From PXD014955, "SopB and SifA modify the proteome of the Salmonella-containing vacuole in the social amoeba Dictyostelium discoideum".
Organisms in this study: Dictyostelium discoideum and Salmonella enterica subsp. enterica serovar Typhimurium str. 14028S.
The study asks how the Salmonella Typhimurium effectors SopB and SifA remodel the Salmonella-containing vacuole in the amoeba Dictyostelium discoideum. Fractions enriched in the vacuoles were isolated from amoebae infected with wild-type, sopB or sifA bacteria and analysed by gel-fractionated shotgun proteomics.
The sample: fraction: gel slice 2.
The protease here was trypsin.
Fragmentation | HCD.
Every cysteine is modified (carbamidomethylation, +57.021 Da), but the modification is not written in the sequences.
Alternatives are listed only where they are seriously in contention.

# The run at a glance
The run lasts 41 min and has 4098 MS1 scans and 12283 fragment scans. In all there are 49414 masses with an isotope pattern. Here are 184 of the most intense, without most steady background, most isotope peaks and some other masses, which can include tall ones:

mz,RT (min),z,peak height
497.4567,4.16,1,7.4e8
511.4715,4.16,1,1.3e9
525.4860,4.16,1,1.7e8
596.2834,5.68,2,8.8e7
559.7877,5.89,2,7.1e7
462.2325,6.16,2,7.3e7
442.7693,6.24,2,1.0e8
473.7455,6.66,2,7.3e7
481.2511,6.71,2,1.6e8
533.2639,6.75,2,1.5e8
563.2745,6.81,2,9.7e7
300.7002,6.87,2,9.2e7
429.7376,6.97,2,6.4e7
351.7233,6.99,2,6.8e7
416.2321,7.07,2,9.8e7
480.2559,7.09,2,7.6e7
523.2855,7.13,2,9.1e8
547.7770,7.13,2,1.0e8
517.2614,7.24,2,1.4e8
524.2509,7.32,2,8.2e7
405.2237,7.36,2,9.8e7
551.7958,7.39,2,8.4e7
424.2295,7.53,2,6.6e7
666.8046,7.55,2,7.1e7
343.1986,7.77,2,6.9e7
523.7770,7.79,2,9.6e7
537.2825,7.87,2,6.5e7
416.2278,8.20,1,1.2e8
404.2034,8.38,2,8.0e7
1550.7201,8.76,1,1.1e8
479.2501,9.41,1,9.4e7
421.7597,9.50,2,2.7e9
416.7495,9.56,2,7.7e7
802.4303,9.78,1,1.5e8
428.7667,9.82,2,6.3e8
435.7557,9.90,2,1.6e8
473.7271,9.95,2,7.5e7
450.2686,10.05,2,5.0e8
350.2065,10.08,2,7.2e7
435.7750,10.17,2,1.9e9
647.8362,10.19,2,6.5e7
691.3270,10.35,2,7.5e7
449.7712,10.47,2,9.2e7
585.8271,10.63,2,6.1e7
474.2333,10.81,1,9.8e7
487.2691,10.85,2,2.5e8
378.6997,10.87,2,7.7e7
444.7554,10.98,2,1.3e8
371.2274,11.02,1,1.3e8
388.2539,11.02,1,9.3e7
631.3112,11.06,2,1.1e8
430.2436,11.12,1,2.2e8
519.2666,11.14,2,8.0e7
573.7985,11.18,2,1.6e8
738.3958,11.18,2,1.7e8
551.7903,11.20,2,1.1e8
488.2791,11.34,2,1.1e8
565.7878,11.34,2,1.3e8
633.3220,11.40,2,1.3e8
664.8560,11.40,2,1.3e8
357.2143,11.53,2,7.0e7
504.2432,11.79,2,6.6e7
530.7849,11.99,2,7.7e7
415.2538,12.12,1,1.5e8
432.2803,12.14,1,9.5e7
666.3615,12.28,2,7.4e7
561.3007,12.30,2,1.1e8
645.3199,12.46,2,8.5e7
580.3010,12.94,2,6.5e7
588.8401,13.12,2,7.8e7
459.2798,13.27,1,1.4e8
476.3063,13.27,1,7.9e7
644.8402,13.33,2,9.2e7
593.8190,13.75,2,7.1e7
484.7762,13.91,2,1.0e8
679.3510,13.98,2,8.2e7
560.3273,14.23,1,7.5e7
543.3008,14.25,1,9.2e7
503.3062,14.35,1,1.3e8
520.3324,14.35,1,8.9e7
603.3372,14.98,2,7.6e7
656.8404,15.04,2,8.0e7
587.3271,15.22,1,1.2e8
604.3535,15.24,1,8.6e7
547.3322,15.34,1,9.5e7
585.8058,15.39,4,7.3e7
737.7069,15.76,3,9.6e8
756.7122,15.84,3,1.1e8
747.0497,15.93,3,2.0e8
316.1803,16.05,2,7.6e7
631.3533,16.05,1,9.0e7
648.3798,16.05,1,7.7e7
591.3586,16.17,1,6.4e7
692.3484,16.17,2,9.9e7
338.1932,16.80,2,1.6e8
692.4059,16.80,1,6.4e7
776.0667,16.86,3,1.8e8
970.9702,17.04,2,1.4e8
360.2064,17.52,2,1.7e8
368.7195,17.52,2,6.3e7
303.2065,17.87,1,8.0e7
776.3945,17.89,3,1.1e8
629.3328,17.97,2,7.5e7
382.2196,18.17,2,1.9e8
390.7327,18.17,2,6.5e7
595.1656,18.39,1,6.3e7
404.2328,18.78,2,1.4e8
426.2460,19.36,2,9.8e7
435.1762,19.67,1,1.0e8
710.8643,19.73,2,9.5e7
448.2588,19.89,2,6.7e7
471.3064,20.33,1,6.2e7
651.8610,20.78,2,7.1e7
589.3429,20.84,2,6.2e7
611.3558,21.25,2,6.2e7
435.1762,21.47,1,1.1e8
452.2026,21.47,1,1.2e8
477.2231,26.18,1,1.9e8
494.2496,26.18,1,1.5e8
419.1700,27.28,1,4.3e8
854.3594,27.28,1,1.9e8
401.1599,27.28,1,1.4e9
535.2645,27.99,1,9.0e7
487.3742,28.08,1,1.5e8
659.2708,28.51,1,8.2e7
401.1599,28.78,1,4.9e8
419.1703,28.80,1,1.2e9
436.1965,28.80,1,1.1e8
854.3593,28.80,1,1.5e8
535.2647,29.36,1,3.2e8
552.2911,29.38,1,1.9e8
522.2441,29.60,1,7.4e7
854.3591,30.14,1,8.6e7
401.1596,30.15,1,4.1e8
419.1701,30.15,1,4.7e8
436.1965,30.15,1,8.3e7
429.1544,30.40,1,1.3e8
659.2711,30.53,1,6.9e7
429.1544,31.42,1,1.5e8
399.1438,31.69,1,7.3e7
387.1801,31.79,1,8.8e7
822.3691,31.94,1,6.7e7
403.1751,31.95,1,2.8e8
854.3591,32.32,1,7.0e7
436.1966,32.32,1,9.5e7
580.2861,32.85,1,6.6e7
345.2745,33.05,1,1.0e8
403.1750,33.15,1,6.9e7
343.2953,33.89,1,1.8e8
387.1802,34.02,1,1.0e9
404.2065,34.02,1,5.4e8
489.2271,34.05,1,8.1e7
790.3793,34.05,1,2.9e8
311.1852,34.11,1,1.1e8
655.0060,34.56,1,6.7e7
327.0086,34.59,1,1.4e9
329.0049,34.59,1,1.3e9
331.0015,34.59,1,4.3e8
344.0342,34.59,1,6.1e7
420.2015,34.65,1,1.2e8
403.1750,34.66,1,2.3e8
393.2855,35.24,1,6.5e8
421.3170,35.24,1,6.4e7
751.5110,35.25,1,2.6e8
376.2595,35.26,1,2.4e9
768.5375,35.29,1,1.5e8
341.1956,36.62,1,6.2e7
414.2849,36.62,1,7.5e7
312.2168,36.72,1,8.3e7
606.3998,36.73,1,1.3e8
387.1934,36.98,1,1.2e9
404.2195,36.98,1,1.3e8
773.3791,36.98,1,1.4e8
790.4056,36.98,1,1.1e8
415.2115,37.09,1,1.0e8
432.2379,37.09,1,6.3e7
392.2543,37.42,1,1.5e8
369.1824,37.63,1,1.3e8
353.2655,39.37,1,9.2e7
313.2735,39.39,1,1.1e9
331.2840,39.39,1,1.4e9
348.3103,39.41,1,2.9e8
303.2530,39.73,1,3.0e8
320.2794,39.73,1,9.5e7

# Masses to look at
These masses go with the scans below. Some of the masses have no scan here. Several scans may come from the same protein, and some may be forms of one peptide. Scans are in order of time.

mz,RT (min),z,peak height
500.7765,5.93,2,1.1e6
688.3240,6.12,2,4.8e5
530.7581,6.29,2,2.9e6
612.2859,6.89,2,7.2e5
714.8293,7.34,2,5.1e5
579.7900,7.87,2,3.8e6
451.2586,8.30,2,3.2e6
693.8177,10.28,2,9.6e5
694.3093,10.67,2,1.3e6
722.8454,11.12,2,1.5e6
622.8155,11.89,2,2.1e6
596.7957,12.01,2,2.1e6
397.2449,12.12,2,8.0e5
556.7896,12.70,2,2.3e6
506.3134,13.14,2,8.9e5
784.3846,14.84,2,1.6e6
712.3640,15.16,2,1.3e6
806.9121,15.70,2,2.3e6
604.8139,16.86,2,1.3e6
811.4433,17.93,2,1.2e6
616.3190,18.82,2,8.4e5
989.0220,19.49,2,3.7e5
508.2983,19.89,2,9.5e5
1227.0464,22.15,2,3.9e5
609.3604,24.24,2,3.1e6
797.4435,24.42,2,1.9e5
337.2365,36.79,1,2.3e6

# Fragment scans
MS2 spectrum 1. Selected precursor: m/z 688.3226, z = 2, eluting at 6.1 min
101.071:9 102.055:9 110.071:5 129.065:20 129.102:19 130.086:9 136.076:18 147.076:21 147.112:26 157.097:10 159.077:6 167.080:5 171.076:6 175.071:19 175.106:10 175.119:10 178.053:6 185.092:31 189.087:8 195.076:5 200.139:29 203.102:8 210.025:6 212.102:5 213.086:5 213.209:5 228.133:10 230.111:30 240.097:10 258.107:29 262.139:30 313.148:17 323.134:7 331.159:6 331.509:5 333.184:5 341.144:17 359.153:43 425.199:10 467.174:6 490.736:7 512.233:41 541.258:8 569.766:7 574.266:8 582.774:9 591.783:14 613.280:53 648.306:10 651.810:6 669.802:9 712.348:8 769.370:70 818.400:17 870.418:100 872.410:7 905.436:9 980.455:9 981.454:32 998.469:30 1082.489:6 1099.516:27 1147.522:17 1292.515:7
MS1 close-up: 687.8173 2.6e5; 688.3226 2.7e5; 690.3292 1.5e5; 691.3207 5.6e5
Leading candidate: SSTTQTGVTSYDK picked at isotope +1 - 99%
Marked peaks: {"147.112": "y1+ +K", "262.139": "y2+ +D", "425.199": "y3+ +Y", "512.233": "y4+ +S", "613.280": "y5+ +T", "712.348": "y6+ +V", "769.370": "y7+ +G", "870.418": "y8+ +T", "998.469": "y9+ +Q", "1099.516": "y10+ +T", "175.071": "b2+ +SS", "129.102": "y1-H2O+", "130.086": "y1-NH3+", "980.455": "y9-H2O+", "981.454": "y9-NH3+", "490.736": "y9-H2O++", "1082.489": "y10-NH3+", "541.258": "y10-H2O++", "591.783": "y11-H2O++", "258.107": "b3-H2O+", "359.153": "b4-H2O+", "147.076": "a2+", "157.097": "int GV", "159.077": "int TG", "171.076": "int ST-H2O", "175.106": "int TT-CO", "185.092": "int TT-H2O", "189.087": "int ST", "203.102": "int TT", "212.102": "int TQ-H2O", "230.111": "int TQ", "313.148": "int TTQ-H2O", "331.159": "int TTQ", "467.174": "int TSYD", "101.071": "Q immonium", "136.076": "Y immonium"}

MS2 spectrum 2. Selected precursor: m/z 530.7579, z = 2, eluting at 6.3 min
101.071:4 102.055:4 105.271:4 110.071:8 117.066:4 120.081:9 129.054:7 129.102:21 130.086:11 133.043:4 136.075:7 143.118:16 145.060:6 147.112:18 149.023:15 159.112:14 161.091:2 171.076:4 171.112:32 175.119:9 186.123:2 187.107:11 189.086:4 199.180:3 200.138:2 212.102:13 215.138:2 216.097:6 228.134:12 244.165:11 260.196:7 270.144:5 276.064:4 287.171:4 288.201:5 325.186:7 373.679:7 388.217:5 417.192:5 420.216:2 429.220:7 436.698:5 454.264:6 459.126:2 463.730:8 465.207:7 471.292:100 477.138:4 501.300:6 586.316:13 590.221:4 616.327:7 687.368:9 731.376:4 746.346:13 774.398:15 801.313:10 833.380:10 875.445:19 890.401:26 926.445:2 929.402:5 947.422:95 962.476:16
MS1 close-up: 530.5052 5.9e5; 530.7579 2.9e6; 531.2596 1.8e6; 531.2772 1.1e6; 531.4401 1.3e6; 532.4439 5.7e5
Leading candidate: IGGSCDPNIK - 99%
Marked peaks: {"147.112": "y1+ +K", "260.196": "y2+ +I", "471.292": "y4+ +PN", "586.316": "y5+ +D", "746.346": "y6+ +C", "373.679": "y6++", "833.380": "y7+ +S", "417.192": "y7++", "890.401": "y8+ +G", "947.422": "y9+ +G", "171.112": "b2+ +IG", "228.134": "b3+ +G", "590.221": "b6+ +SCD", "801.313": "b8+ +PN", "129.102": "y1-H2O+", "130.086": "y1-NH3+", "454.264": "y4-NH3+", "436.698": "y8-H2O++", "465.207": "y9-H2O++", "143.118": "a2+", "200.138": "a3+", "117.066": "int GS-CO", "145.060": "int GS", "212.102": "int PN", "276.064": "int CD", "325.186": "int PNI", "133.043": "C(cam) immonium"}
Looks chimeric with: VSTSADIGSPK [z=2] - b2+ 187.107, y2+ 244.165, y4+ 388.217, y5+ 501.300, y6+ 616.327, y7+ 687.368, y8+ 774.398, y9+ 875.445, y10+ 962.476

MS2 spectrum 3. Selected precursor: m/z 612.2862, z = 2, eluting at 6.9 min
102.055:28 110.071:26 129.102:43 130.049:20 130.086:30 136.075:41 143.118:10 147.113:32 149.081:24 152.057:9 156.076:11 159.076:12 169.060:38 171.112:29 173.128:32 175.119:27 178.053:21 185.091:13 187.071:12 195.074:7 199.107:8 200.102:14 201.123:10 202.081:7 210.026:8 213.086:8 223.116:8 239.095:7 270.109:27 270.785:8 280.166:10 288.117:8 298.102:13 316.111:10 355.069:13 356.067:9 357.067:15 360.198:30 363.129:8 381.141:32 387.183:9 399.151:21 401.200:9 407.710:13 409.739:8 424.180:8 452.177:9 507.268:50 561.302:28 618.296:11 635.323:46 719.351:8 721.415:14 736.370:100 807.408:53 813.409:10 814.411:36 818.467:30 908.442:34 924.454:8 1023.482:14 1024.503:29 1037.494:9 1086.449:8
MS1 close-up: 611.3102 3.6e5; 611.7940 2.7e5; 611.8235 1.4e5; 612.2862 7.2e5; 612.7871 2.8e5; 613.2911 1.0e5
Leading candidate: EGETATQFANR - 99%
Marked peaks: {"175.119": "y1+ +R", "360.198": "y3+ +AN", "507.268": "y4+ +F", "635.323": "y5+ +Q", "736.370": "y6+ +T", "807.408": "y7+ +A", "908.442": "y8+ +T", "1037.494": "y9+ +E", "187.071": "b2+ +EG", "316.111": "b3+ +E", "618.296": "y5-NH3+", "719.351": "y6-NH3+", "169.060": "b2-H2O+", "298.102": "b3-H2O+", "399.151": "b4-H2O+", "102.055": "a1+", "159.076": "a2+", "288.117": "a3+"}

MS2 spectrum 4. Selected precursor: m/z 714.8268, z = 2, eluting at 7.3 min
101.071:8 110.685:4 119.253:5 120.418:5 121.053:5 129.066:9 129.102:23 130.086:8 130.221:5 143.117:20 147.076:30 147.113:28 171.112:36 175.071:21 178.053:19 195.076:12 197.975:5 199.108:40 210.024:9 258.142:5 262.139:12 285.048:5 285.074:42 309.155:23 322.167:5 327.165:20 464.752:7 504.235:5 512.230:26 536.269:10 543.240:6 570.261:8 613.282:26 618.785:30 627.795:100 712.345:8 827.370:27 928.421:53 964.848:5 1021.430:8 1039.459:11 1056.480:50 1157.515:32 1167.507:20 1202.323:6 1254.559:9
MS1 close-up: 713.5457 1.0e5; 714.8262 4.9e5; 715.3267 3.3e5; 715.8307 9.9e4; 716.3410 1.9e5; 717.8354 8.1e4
Leading candidate: SSPTQTDVTSYDK - 99%
Marked peaks: {"147.113": "y1+ +K", "262.139": "y2+ +D", "512.230": "y4+ +SY", "613.282": "y5+ +T", "712.345": "y6+ +V", "827.370": "y7+ +D", "928.421": "y8+ +T", "1056.480": "y9+ +Q", "1157.515": "y10+ +T", "627.795": "y11++ +P", "175.071": "b2+ +SS", "1167.507": "b11+", "129.102": "y1-H2O+", "130.086": "y1-NH3+", "1039.459": "y9-NH3+", "570.261": "y10-H2O++", "618.785": "y11-H2O++", "147.076": "a2+", "171.112": "int PT-CO", "199.108": "int PT", "309.155": "int PTQ-H2O", "327.165": "int PTQ", "543.240": "int PTQTD", "101.071": "Q immonium"}

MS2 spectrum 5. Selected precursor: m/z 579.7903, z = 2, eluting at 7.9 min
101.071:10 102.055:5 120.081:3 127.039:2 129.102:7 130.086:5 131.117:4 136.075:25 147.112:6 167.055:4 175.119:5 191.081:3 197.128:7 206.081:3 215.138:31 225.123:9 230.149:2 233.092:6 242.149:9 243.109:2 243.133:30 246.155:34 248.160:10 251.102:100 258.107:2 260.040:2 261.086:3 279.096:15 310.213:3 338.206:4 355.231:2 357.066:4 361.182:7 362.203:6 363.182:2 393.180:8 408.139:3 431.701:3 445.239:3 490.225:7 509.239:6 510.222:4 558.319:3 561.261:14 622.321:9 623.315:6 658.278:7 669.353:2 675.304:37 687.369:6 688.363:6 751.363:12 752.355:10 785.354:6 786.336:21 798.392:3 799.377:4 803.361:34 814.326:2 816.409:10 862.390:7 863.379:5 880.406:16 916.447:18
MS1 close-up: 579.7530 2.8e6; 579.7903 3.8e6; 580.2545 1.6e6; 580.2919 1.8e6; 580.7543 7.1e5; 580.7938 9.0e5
Leading candidate: ELIQNAEDAR - 99%
Marked peaks: {"175.119": "y1+ +R", "246.155": "y2+ +A", "361.182": "y3+ +D", "490.225": "y4+ +E", "561.261": "y5+ +A", "675.304": "y6+ +N", "803.361": "y7+ +Q", "916.447": "y8+ +I", "243.133": "b2+ +EL", "669.353": "b6+", "798.392": "b7+ +E", "658.278": "y6-NH3+", "785.354": "y7-H2O+", "786.336": "y7-NH3+", "393.180": "y7-H2O++", "225.123": "b2-H2O+", "338.206": "b3-H2O+", "102.055": "a1+", "215.138": "a2+", "242.149": "int IQ", "243.109": "int QN", "355.231": "int LIQ", "101.071": "Q immonium"}

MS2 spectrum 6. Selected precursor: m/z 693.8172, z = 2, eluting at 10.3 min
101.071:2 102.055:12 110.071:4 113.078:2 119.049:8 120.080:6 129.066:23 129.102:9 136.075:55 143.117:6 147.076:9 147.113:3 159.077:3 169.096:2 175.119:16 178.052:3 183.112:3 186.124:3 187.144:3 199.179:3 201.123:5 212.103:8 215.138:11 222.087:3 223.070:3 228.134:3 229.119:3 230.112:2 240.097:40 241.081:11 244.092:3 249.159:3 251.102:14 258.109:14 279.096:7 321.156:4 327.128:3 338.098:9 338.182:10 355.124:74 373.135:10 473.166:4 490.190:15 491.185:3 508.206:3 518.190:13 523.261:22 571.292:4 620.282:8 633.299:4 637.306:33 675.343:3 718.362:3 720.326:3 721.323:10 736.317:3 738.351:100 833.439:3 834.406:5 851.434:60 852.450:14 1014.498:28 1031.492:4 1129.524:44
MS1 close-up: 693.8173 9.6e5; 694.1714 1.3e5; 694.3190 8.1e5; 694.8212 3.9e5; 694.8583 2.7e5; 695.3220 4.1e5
Leading candidate: EQDYLTNGQYR - 99%
Marked peaks: {"175.119": "y1+ +R", "338.182": "y2+ +Y", "523.261": "y4+ +GQ", "637.306": "y5+ +N", "738.351": "y6+ +T", "851.434": "y7+ +L", "1014.498": "y8+ +Y", "1129.524": "y9+ +D", "258.109": "b2+ +EQ", "373.135": "b3+ +D", "321.156": "y2-NH3+", "620.282": "y5-NH3+", "721.323": "y6-NH3+", "834.406": "y7-NH3+", "240.097": "b2-H2O+", "241.081": "b2-NH3+", "355.124": "b3-H2O+", "518.190": "b4-H2O+", "102.055": "a1+", "230.112": "a2+", "187.144": "int LT-CO", "215.138": "int LT", "244.092": "int QD", "251.102": "int DY-CO", "279.096": "int DY", "101.071": "Q immonium", "136.075": "Y immonium"}

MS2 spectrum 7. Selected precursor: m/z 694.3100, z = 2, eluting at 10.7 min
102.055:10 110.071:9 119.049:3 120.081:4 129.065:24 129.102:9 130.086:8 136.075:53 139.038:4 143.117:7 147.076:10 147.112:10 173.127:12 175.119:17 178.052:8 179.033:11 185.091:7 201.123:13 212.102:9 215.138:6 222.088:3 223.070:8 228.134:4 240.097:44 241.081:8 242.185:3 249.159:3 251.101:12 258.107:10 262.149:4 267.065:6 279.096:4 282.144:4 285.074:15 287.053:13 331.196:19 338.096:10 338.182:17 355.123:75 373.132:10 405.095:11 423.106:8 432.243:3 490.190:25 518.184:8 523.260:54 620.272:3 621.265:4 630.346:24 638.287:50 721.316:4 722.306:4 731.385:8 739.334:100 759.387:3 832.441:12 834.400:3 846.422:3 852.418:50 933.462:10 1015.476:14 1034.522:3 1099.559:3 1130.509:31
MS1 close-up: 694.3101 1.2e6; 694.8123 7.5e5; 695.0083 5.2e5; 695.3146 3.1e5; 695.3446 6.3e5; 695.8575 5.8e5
Relative to scan 6, this peptide measures about 0.99 Da heavier. The peaks in common include scan 6's b2+, b3+, y1+, y2+ and y4+. Shifted by that mass: that scan's y5+ to 638.287, y6+ to 739.334, y7+ to 852.418, y8+ to 1015.476, y9+ to 1130.509.
Leading candidate: EQDYLTN(deam)GQYR - 99%
Marked peaks: {"175.119": "y1+ +R", "338.182": "y2+ +Y", "523.260": "y4+ +GQ", "638.287": "y5+ +N(deam)", "739.334": "y6+ +T", "852.418": "y7+ +L", "1015.476": "y8+ +Y", "1130.509": "y9+ +D", "258.107": "b2+ +EQ", "373.132": "b3+ +D", "621.265": "y5-NH3+", "721.316": "y6-H2O+", "722.306": "y6-NH3+", "834.400": "y7-H2O+", "240.097": "b2-H2O+", "241.081": "b2-NH3+", "355.123": "b3-H2O+", "518.184": "b4-H2O+", "102.055": "a1+", "215.138": "int LT", "251.101": "int DY-CO", "279.096": "int DY", "136.075": "Y immonium"}

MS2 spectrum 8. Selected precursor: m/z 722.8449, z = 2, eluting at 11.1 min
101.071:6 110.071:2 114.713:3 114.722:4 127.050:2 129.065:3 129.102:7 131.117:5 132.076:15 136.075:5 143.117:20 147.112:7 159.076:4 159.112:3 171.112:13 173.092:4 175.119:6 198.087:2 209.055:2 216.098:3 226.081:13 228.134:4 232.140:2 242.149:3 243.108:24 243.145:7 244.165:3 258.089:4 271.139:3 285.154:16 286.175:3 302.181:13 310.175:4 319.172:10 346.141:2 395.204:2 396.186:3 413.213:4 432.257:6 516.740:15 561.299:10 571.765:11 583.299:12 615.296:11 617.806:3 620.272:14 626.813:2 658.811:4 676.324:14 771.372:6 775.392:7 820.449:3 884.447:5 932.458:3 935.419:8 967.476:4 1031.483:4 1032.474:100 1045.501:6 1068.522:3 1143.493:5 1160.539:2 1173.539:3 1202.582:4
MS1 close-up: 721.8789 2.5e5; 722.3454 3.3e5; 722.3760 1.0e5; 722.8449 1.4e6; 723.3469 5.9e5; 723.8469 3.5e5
Leading candidate: GASPTM(ox)LNSLM(ox)YK - 90%
Marked peaks: {"147.112": "y1+ +K", "310.175": "y2+ +Y", "771.372": "y6+", "884.447": "y7+ +L", "1031.483": "y8+ +M(ox)", "615.296": "y10++ +PT", "658.811": "y11++ +S", "129.065": "b2+ +GA", "216.098": "b3+ +S", "129.102": "y1-H2O+", "820.449": "y7-CH4SO+", "583.299": "y10-CH4SO++", "626.813": "y11-CH4SO++", "198.087": "b3-H2O+", "396.186": "b5-H2O+", "101.071": "a2+", "136.075": "Y immonium"}

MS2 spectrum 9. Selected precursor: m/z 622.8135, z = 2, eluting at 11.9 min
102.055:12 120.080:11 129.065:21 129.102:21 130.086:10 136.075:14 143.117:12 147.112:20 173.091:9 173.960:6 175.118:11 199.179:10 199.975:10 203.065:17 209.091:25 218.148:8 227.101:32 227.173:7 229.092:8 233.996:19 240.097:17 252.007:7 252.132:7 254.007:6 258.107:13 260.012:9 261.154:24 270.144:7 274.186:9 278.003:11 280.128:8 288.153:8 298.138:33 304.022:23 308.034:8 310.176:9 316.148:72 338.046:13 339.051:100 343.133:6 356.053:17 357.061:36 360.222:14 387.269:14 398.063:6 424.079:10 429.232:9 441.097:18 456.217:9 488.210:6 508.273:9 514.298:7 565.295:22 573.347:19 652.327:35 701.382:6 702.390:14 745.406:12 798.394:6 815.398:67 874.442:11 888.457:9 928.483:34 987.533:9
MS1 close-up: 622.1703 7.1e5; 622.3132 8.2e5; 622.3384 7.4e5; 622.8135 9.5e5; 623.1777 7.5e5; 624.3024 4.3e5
Leading candidate: SDILYSGPTYK picked at isotope +1 - 99%
Marked peaks: {"147.112": "y1+ +K", "310.176": "y2+ +Y", "508.273": "y4+ +PT", "565.295": "y5+ +G", "652.327": "y6+ +S", "203.065": "b2+ +SD", "316.148": "b3+ +I", "429.232": "b4+ +L", "129.102": "y1-H2O+", "130.086": "y1-NH3+", "298.138": "b3-H2O+", "288.153": "a3+", "136.075": "Y immonium"}

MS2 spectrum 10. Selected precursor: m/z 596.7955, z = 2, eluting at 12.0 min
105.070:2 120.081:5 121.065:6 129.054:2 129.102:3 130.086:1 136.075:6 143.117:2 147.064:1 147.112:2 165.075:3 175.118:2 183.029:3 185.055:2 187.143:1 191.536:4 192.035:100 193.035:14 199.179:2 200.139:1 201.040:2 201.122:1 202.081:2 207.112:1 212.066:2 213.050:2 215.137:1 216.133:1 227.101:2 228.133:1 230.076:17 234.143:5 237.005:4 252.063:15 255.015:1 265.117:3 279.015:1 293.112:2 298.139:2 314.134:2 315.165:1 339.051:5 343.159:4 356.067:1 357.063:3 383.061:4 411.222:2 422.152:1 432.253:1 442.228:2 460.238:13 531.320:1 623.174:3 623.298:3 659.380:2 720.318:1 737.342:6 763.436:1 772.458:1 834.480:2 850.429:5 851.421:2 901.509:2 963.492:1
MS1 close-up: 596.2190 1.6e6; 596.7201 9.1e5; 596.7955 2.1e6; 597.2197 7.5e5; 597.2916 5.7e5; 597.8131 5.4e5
Leading candidate: DNLLNYPESK - 99%
Marked peaks: {"147.112": "y1+ +K", "234.143": "y2+ +S", "460.238": "y4+ +PE", "623.298": "y5+ +Y", "737.342": "y6+ +N", "850.429": "y7+ +L", "230.076": "b2+ +DN", "343.159": "b3+ +L", "129.102": "y1-H2O+", "130.086": "y1-NH3+", "216.133": "y2-H2O+", "442.228": "y4-H2O+", "720.318": "y6-NH3+", "212.066": "b2-H2O+", "213.050": "b2-NH3+", "202.081": "a2+", "315.165": "a3+", "314.134": "int PES", "136.075": "Y immonium"}
Looks chimeric with: YEELQVTVGR [z=2] - y1+ 175.118, b2+ 293.112, b3+ 422.152, y4+ 432.253, y5+ 531.320, y6+ 659.380, y7+ 772.458, y8+ 901.509

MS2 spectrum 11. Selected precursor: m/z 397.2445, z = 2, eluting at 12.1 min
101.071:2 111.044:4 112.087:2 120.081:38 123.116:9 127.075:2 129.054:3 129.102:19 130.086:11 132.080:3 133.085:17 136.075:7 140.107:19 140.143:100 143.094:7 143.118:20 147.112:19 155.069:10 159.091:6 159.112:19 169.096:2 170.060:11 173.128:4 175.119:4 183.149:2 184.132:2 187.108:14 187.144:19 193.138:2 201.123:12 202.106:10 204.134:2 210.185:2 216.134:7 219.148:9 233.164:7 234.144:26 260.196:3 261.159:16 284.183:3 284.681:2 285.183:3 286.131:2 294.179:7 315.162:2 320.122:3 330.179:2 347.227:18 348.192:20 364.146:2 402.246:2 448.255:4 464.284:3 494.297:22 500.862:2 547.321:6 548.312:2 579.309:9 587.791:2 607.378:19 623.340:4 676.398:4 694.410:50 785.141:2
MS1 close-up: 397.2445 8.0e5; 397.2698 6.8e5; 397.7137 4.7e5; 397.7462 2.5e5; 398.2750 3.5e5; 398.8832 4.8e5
Leading candidate: VSLFLSK - 99%
Marked peaks: {"147.112": "y1+ +K", "234.144": "y2+ +S", "347.227": "y3+ +L", "494.297": "y4+ +F", "607.378": "y5+ +L", "694.410": "y6+ +S", "187.108": "b2+ +VS", "129.102": "y1-H2O+", "130.086": "y1-NH3+", "216.134": "y2-H2O+", "676.398": "y6-H2O+", "169.096": "b2-H2O+", "159.112": "a2+", "330.179": "int SLF-H2O", "348.192": "int SLF", "120.081": "F immonium"}

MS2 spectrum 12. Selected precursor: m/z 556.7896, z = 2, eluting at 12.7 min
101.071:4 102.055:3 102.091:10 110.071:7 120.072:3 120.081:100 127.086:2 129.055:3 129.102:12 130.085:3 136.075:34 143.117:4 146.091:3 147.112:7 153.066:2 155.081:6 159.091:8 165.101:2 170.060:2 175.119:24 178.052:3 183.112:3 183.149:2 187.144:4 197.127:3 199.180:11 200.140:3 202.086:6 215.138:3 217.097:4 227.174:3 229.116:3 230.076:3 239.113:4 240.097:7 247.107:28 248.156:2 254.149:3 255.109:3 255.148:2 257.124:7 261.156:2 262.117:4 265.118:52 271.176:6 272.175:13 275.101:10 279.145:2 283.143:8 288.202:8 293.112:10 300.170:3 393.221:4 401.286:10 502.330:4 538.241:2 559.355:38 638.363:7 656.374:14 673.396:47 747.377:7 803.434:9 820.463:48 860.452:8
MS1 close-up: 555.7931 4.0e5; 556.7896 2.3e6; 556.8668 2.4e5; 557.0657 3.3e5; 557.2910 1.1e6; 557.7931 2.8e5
Leading candidate: EYFNGTIIR - 99%
Marked peaks: {"175.119": "y1+ +R", "288.202": "y2+ +I", "401.286": "y3+ +I", "502.330": "y4+ +T", "559.355": "y5+ +G", "673.396": "y6+ +N", "820.463": "y7+ +F", "293.112": "b2+ +EY", "271.176": "y2-NH3+", "656.374": "y6-NH3+", "803.434": "y7-NH3+", "275.101": "b2-H2O+", "102.055": "a1+", "265.118": "a2+", "187.144": "int TI-CO", "197.127": "int TI-H2O", "199.180": "int II-CO", "215.138": "int TI", "227.174": "int II", "262.117": "int FN", "120.081": "F immonium", "136.075": "Y immonium"}

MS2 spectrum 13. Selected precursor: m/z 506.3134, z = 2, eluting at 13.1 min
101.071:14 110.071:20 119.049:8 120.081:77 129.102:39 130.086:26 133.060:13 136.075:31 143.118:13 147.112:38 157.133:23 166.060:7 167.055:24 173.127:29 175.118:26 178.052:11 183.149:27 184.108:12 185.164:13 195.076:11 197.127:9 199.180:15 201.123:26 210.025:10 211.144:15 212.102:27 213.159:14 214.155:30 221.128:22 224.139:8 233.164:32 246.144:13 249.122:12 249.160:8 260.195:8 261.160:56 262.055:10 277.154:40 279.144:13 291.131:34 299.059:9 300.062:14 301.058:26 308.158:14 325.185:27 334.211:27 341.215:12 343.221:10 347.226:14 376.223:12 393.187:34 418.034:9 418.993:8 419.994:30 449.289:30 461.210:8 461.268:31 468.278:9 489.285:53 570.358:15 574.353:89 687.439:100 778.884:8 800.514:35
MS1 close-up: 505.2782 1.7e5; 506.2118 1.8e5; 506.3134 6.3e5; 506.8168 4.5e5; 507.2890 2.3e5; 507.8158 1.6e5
Leading candidate: NPLILNSLK - 99%
Marked peaks: {"147.112": "y1+ +K", "260.195": "y2+ +L", "347.226": "y3+ +S", "461.268": "y4+ +N", "574.353": "y5+ +L", "687.439": "y6+ +I", "800.514": "y7+ +L", "449.289": "y8++ +P", "212.102": "b2+ +NP", "325.185": "b3+ +L", "129.102": "y1-H2O+", "130.086": "y1-NH3+", "195.076": "b2-NH3+", "308.158": "b3-NH3+", "184.108": "a2+", "341.215": "int ILN"}

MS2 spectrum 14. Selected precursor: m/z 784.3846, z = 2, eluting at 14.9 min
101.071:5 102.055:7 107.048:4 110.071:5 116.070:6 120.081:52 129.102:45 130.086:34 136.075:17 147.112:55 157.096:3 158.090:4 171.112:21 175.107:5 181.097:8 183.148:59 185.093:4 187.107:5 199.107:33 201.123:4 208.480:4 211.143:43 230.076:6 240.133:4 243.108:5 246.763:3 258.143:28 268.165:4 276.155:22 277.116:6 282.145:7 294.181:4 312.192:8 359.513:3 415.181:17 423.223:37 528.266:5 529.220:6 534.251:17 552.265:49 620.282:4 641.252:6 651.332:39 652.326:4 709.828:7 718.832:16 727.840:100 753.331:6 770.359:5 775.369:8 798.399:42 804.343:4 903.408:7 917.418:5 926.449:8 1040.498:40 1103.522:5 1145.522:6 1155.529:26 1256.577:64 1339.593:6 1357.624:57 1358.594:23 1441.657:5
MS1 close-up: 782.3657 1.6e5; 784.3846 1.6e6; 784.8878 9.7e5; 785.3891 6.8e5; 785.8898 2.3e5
Leading candidate: LPTTDNQFVEFEK - 99%
Marked peaks: {"147.112": "y1+ +K", "276.155": "y2+ +E", "423.223": "y3+ +F", "552.265": "y4+ +E", "651.332": "y5+ +V", "798.399": "y6+ +F", "1040.498": "y8+ +NQ", "1155.529": "y9+ +D", "1256.577": "y10+ +T", "1357.624": "y11+ +T", "727.840": "y12++ +P", "211.143": "b2+ +LP", "312.192": "b3+ +T", "528.266": "b5+ +TD", "770.359": "b7+ +NQ", "129.102": "y1-H2O+", "130.086": "y1-NH3+", "258.143": "y2-H2O+", "534.251": "y4-H2O+", "620.282": "y10-NH3++", "718.832": "y12-H2O++", "294.181": "b3-H2O+", "753.331": "b7-NH3+", "183.148": "a2+", "171.112": "int PT-CO", "181.097": "int PT-H2O", "199.107": "int PT", "230.076": "int DN", "243.108": "int NQ", "277.116": "int EF", "415.181": "int PTTD", "529.220": "int PTTDN", "101.071": "Q immonium", "102.055": "E immonium", "120.081": "F immonium"}

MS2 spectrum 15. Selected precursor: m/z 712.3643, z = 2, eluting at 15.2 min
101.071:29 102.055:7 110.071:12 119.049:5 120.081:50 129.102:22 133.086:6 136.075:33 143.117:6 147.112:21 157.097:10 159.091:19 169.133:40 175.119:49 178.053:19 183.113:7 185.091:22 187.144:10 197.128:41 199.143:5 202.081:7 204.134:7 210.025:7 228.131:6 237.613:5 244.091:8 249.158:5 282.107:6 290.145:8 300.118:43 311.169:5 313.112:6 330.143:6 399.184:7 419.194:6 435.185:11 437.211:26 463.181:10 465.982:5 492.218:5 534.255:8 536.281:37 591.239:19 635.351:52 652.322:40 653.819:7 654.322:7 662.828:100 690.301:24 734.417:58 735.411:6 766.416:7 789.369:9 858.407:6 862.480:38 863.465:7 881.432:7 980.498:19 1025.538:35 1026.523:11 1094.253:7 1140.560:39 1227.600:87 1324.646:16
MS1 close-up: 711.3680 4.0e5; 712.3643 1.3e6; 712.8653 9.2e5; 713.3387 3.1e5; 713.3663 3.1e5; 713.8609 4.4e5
Leading candidate: VPSDYQVVVFDR - 99%
Marked peaks: {"175.119": "y1+ +R", "290.145": "y2+ +D", "437.211": "y3+ +F", "536.281": "y4+ +V", "635.351": "y5+ +V", "734.417": "y6+ +V", "862.480": "y7+ +Q", "1025.538": "y8+ +Y", "1140.560": "y9+ +D", "1227.600": "y10+ +S", "1324.646": "y11+ +P", "662.828": "y11++", "197.128": "b2+ +VP", "399.184": "b4+ +SD", "690.301": "b6+ +YQ", "789.369": "b7+ +V", "653.819": "y11-H2O++", "654.322": "y11-NH3++", "169.133": "a2+", "157.097": "int PS-CO", "185.091": "int PS", "199.143": "int VV", "228.131": "int QV", "282.107": "int PSD-H2O", "300.118": "int PSD", "463.181": "int PSDY", "591.239": "int PSDYQ", "101.071": "Q immonium", "120.081": "F immonium", "136.075": "Y immonium"}

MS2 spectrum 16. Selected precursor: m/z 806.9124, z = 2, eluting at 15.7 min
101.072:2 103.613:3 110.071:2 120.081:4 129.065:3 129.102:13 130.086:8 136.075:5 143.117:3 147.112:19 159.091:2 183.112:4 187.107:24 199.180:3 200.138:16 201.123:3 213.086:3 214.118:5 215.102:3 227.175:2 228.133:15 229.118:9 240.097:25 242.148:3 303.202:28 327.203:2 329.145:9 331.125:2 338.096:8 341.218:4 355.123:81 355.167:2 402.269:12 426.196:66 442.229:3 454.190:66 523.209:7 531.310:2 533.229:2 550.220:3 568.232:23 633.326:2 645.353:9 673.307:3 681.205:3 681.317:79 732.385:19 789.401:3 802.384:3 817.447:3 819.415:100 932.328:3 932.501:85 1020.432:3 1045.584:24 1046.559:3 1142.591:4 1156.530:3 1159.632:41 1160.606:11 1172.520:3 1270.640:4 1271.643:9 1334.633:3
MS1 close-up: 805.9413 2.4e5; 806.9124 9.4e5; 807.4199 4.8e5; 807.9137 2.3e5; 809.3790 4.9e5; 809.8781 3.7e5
Leading candidate: (pyro)-QQDVNIISSNEVGVK - 99%
Marked peaks: {"147.112": "y1+ +K", "303.202": "y3+ +GV", "402.269": "y4+ +V", "531.310": "y5+ +E", "645.353": "y6+ +N", "732.385": "y7+ +S", "819.415": "y8+ +S", "932.501": "y9+ +I", "1045.584": "y10+ +I", "1159.632": "y11+ +N", "240.097": "b2+ +(pyro)-QQ", "355.123": "b3+ +D", "454.190": "b4+ +V", "568.232": "b5+ +N", "681.317": "b6+ +I", "129.102": "y1-H2O+", "130.086": "y1-NH3+", "802.384": "y8-NH3+", "1142.591": "y11-NH3+", "338.096": "b3-NH3+", "550.220": "b5-H2O+", "426.196": "a4+", "183.112": "int IS-H2O", "187.107": "int DV-CO", "199.180": "int II-CO", "200.138": "int NI-CO", "201.123": "int IS", "214.118": "int VN", "215.102": "int DV", "227.175": "int II", "228.133": "int NI", "229.118": "int EV", "327.203": "int VNI", "329.145": "int DVN", "331.125": "int SNE", "341.218": "int NII", "442.229": "int DVNI", "101.072": "Q immonium"}

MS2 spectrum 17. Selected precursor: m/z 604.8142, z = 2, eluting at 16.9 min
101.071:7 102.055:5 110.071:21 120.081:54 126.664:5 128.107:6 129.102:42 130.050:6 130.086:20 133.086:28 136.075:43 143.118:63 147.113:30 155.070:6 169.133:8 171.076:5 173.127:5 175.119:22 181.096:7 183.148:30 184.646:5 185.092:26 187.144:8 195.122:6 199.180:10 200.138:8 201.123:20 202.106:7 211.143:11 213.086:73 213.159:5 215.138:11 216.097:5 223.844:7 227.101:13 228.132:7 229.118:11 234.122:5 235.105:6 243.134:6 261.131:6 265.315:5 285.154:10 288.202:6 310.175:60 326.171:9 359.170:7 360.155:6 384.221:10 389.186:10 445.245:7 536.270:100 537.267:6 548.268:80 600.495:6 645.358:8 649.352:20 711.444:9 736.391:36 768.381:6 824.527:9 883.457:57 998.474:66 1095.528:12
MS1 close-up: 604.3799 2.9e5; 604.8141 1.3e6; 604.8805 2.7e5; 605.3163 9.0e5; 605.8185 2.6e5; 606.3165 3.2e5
Leading candidate: LPDFSLPEYK - 99%
Marked peaks: {"147.113": "y1+ +K", "310.175": "y2+ +Y", "536.270": "y4+ +PE", "649.352": "y5+ +L", "736.391": "y6+ +S", "883.457": "y7+ +F", "998.474": "y8+ +D", "1095.528": "y9+ +P", "548.268": "y9++", "211.143": "b2+ +LP", "326.171": "b3+ +D", "129.102": "y1-H2O+", "130.086": "y1-NH3+", "183.148": "a2+", "173.127": "int SL-CO", "185.092": "int PD-CO", "201.123": "int SL", "213.086": "int PD", "227.101": "int PE", "235.105": "int FS", "360.155": "int PDF", "445.245": "int FSLP", "102.055": "E immonium", "120.081": "F immonium", "136.075": "Y immonium"}

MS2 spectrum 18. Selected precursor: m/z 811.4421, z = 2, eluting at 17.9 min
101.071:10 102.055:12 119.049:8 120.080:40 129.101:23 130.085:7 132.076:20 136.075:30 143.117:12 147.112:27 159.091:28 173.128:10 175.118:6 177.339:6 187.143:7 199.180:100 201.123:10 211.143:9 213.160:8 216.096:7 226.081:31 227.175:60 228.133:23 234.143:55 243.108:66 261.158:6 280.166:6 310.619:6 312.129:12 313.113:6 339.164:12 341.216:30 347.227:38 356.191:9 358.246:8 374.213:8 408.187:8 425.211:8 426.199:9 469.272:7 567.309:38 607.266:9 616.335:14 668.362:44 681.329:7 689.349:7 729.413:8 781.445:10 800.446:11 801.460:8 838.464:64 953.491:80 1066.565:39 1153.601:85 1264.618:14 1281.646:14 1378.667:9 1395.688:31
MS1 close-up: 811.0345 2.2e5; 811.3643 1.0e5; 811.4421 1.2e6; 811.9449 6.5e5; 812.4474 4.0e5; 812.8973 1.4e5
Leading candidate: ILNQSLDGLTGYLSK - 99%
Marked peaks: {"147.112": "y1+ +K", "234.143": "y2+ +S", "347.227": "y3+ +L", "567.309": "y5+ +GY", "668.362": "y6+ +T", "781.445": "y7+ +L", "838.464": "y8+ +G", "953.491": "y9+ +D", "1066.565": "y10+ +L", "1153.601": "y11+ +S", "1281.646": "y12+ +Q", "1395.688": "y13+ +N", "227.175": "b2+ +IL", "341.216": "b3+ +N", "469.272": "b4+ +Q", "129.101": "y1-H2O+", "130.085": "y1-NH3+", "1264.618": "y12-NH3+", "1378.667": "y13-NH3+", "689.349": "y13-H2O++", "199.180": "a2+", "173.128": "int SL-CO", "201.123": "int SL", "216.096": "int QS", "228.133": "int LN", "243.108": "int NQ", "356.191": "int LNQ", "101.071": "Q immonium", "136.075": "Y immonium"}

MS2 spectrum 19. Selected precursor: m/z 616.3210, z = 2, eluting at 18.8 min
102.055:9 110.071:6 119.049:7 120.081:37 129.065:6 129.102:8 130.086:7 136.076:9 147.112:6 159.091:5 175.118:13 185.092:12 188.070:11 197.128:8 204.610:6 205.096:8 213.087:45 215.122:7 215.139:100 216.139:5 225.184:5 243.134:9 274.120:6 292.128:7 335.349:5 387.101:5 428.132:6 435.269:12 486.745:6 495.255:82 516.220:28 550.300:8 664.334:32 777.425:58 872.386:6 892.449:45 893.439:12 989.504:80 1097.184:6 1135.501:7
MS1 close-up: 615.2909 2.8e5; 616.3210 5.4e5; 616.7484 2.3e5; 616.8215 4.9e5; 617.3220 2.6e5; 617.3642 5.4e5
Leading candidate: EIPDLNDFIR - 99%
Marked peaks: {"175.118": "y1+ +R", "435.269": "y3+ +FI", "550.300": "y4+ +D", "664.334": "y5+ +N", "777.425": "y6+ +L", "892.449": "y7+ +D", "989.504": "y8+ +P", "495.255": "y8++", "243.134": "b2+ +EI", "486.745": "y8-NH3++", "102.055": "a1+", "215.139": "a2+", "185.092": "int PD-CO", "213.087": "int PD", "120.081": "F immonium"}

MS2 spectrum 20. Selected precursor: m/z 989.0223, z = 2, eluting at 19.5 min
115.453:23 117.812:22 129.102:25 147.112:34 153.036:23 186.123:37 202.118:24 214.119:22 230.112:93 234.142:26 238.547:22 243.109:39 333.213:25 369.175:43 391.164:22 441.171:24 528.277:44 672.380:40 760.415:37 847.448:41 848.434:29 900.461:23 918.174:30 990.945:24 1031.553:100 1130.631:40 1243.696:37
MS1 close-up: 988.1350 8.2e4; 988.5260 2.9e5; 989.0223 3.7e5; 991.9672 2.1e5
Leading candidate: INDNEFLVLASGQEIVSK picked at isotope +1 - 90%
Marked peaks: {"147.112": "y1+ +K", "234.142": "y2+ +S", "333.213": "y3+ +V", "760.415": "y7+", "847.448": "y8+ +S", "1031.553": "y10+ +LA", "1130.631": "y11+ +V", "1243.696": "y12+ +L", "129.102": "y1-H2O+", "900.461": "y9-H2O+"}

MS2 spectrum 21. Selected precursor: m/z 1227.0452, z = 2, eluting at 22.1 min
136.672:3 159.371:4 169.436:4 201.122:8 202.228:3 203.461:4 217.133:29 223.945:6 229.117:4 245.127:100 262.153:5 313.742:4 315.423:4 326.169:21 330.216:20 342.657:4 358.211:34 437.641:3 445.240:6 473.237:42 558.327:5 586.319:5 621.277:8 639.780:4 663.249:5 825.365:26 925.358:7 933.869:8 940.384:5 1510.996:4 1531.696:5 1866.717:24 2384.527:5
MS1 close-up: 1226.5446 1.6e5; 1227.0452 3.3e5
Leading candidate: DIPFIPSSEFDTYDGFGSNESK picked at isotope +1 - 90%
Marked peaks: {"621.277": "y6+", "825.365": "y8+ +GF", "940.384": "y9+ +D", "1866.717": "y17+", "933.869": "y17++", "229.117": "b2+ +DI", "326.169": "b3+ +P", "473.237": "b4+ +F", "586.319": "b5+ +I", "925.358": "y17-NH3++", "201.122": "a2+", "445.240": "a4+", "558.327": "a5+", "358.211": "int IPF"}

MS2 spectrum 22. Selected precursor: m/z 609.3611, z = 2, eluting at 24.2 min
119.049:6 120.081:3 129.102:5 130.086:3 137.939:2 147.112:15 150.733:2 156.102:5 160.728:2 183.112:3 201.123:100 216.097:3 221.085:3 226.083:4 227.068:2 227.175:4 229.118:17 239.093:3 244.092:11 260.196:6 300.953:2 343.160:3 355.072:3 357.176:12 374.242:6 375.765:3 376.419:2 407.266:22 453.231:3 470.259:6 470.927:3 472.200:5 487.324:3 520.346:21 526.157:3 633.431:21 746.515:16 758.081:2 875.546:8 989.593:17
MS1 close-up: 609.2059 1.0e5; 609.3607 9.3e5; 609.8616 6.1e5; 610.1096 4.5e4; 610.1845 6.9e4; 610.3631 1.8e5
Leading candidate: DINEILIFLK - 99%
Marked peaks: {"147.112": "y1+ +K", "260.196": "y2+ +L", "407.266": "y3+ +F", "520.346": "y4+ +I", "633.431": "y5+ +L", "746.515": "y6+ +I", "875.546": "y7+ +E", "989.593": "y8+ +N", "229.118": "b2+ +DI", "343.160": "b3+ +N", "472.200": "b4+ +E", "129.102": "y1-H2O+", "130.086": "y1-NH3+", "201.123": "a2+", "216.097": "int NE-CO", "226.083": "int NE-H2O", "227.175": "int IL", "244.092": "int NE", "357.176": "int INE", "374.242": "int LIF", "470.259": "int INEI", "487.324": "int ILIF", "120.081": "F immonium"}

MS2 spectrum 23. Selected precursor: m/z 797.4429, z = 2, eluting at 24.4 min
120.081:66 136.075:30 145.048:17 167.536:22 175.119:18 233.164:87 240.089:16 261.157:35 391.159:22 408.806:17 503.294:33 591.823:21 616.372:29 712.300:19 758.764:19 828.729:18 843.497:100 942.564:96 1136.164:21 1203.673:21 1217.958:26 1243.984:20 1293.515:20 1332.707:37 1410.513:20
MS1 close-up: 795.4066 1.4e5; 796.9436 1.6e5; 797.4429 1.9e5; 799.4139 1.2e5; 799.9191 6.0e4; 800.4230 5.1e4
Leading candidate: IFENFVNLLTNIR picked at isotope +1 - 99%
Marked peaks: {"175.119": "y1+ +R", "503.294": "y4+ +TNI", "616.372": "y5+ +L", "843.497": "y7+ +NL", "942.564": "y8+ +V", "1203.673": "y10+ +NF", "1332.707": "y11+ +E", "261.157": "b2+ +IF", "233.164": "a2+", "391.159": "int FEN", "120.081": "F immonium"}

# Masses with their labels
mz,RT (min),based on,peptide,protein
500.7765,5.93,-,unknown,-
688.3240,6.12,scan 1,SSTTQTGVTSYDK picked at isotope +1,a variant or close relative of Sacsin/Nov domain-containing protein (Q55EK6)
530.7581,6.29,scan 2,IGGSCDPNIK,stt3
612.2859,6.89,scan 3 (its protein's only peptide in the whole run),EGETATQFANR,Phospholipid/glycerol acyltransferase domain-containing protein (Q554U0) (rests on one peptide)
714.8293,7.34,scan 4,SSPTQTDVTSYDK,a variant or close relative of Sacsin/Nov domain-containing protein (Q55EK6)
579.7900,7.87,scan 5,ELIQNAEDAR,Sacsin/Nov domain-containing protein (Q55EK6)
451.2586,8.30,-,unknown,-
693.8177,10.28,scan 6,EQDYLTNGQYR,stt3
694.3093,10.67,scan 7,EQDYLTN(deam)GQYR,stt3
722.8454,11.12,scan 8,GASPTM(ox)LNSLM(ox)YK,stt3
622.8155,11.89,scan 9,SDILYSGPTYK picked at isotope +1,grlE
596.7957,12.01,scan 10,DNLLNYPESK,Sacsin/Nov domain-containing protein (Q55EK6)
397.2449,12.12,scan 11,VSLFLSK,a variant or close relative of Sacsin/Nov domain-containing protein (Q55EK6)
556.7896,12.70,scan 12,EYFNGTIIR,Sacsin/Nov domain-containing protein (Q55EK6)
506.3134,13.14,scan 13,NPLILNSLK,a variant or close relative of Sacsin/Nov domain-containing protein (Q55EK6)
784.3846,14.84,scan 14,LPTTDNQFVEFEK,a variant or close relative of Sacsin/Nov domain-containing protein (Q55EK6)
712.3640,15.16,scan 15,VPSDYQVVVFDR,grlE
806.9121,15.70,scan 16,(pyro)-QQDVNIISSNEVGVK,stt3
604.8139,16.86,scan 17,LPDFSLPEYK,a variant or close relative of Sacsin/Nov domain-containing protein (Q55EK6)
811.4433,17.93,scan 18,ILNQSLDGLTGYLSK,a variant or close relative of Sacsin/Nov domain-containing protein (Q55EK6)
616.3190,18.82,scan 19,EIPDLNDFIR,a variant or close relative of Sacsin/Nov domain-containing protein (Q55EK6)
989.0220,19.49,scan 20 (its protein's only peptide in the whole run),INDNEFLVLASGQEIVSK picked at isotope +1,dhkI-1 (rests on one peptide)
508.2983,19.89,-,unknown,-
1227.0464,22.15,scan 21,DIPFIPSSEFDTYDGFGSNESK picked at isotope +1,a variant or close relative of Sacsin/Nov domain-containing protein (Q55EK6)
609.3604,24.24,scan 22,DINEILIFLK,Sacsin/Nov domain-containing protein (Q55EK6)
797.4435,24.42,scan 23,IFENFVNLLTNIR picked at isotope +1,a variant or close relative of Sacsin/Nov domain-containing protein (Q55EK6)
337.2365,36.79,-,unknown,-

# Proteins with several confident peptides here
- Scans 1, 4, 5, 10, 11, 12, 13, 14, 17, 18, 19, 21, 22 and 23: 14 peptides of Sacsin/Nov domain-containing protein (DDB_G0268848, Q55EK6) or of its close relatives.
- Scans 2, 6, 7, 8 and 16: 4 peptides of Dolichyl-diphosphooligosaccharide--protein glycosyltransferase subunit STT3 (stt3, Q54NM9). These scans cover residues 17-31, 618-638 and 642-654 of its 714 residues.
- Scans 9 and 15: 2 peptides of Metabotropic glutamate receptor-like protein E (grlE, Q54ET0). These scans cover residues 411-433 of its 816 residues.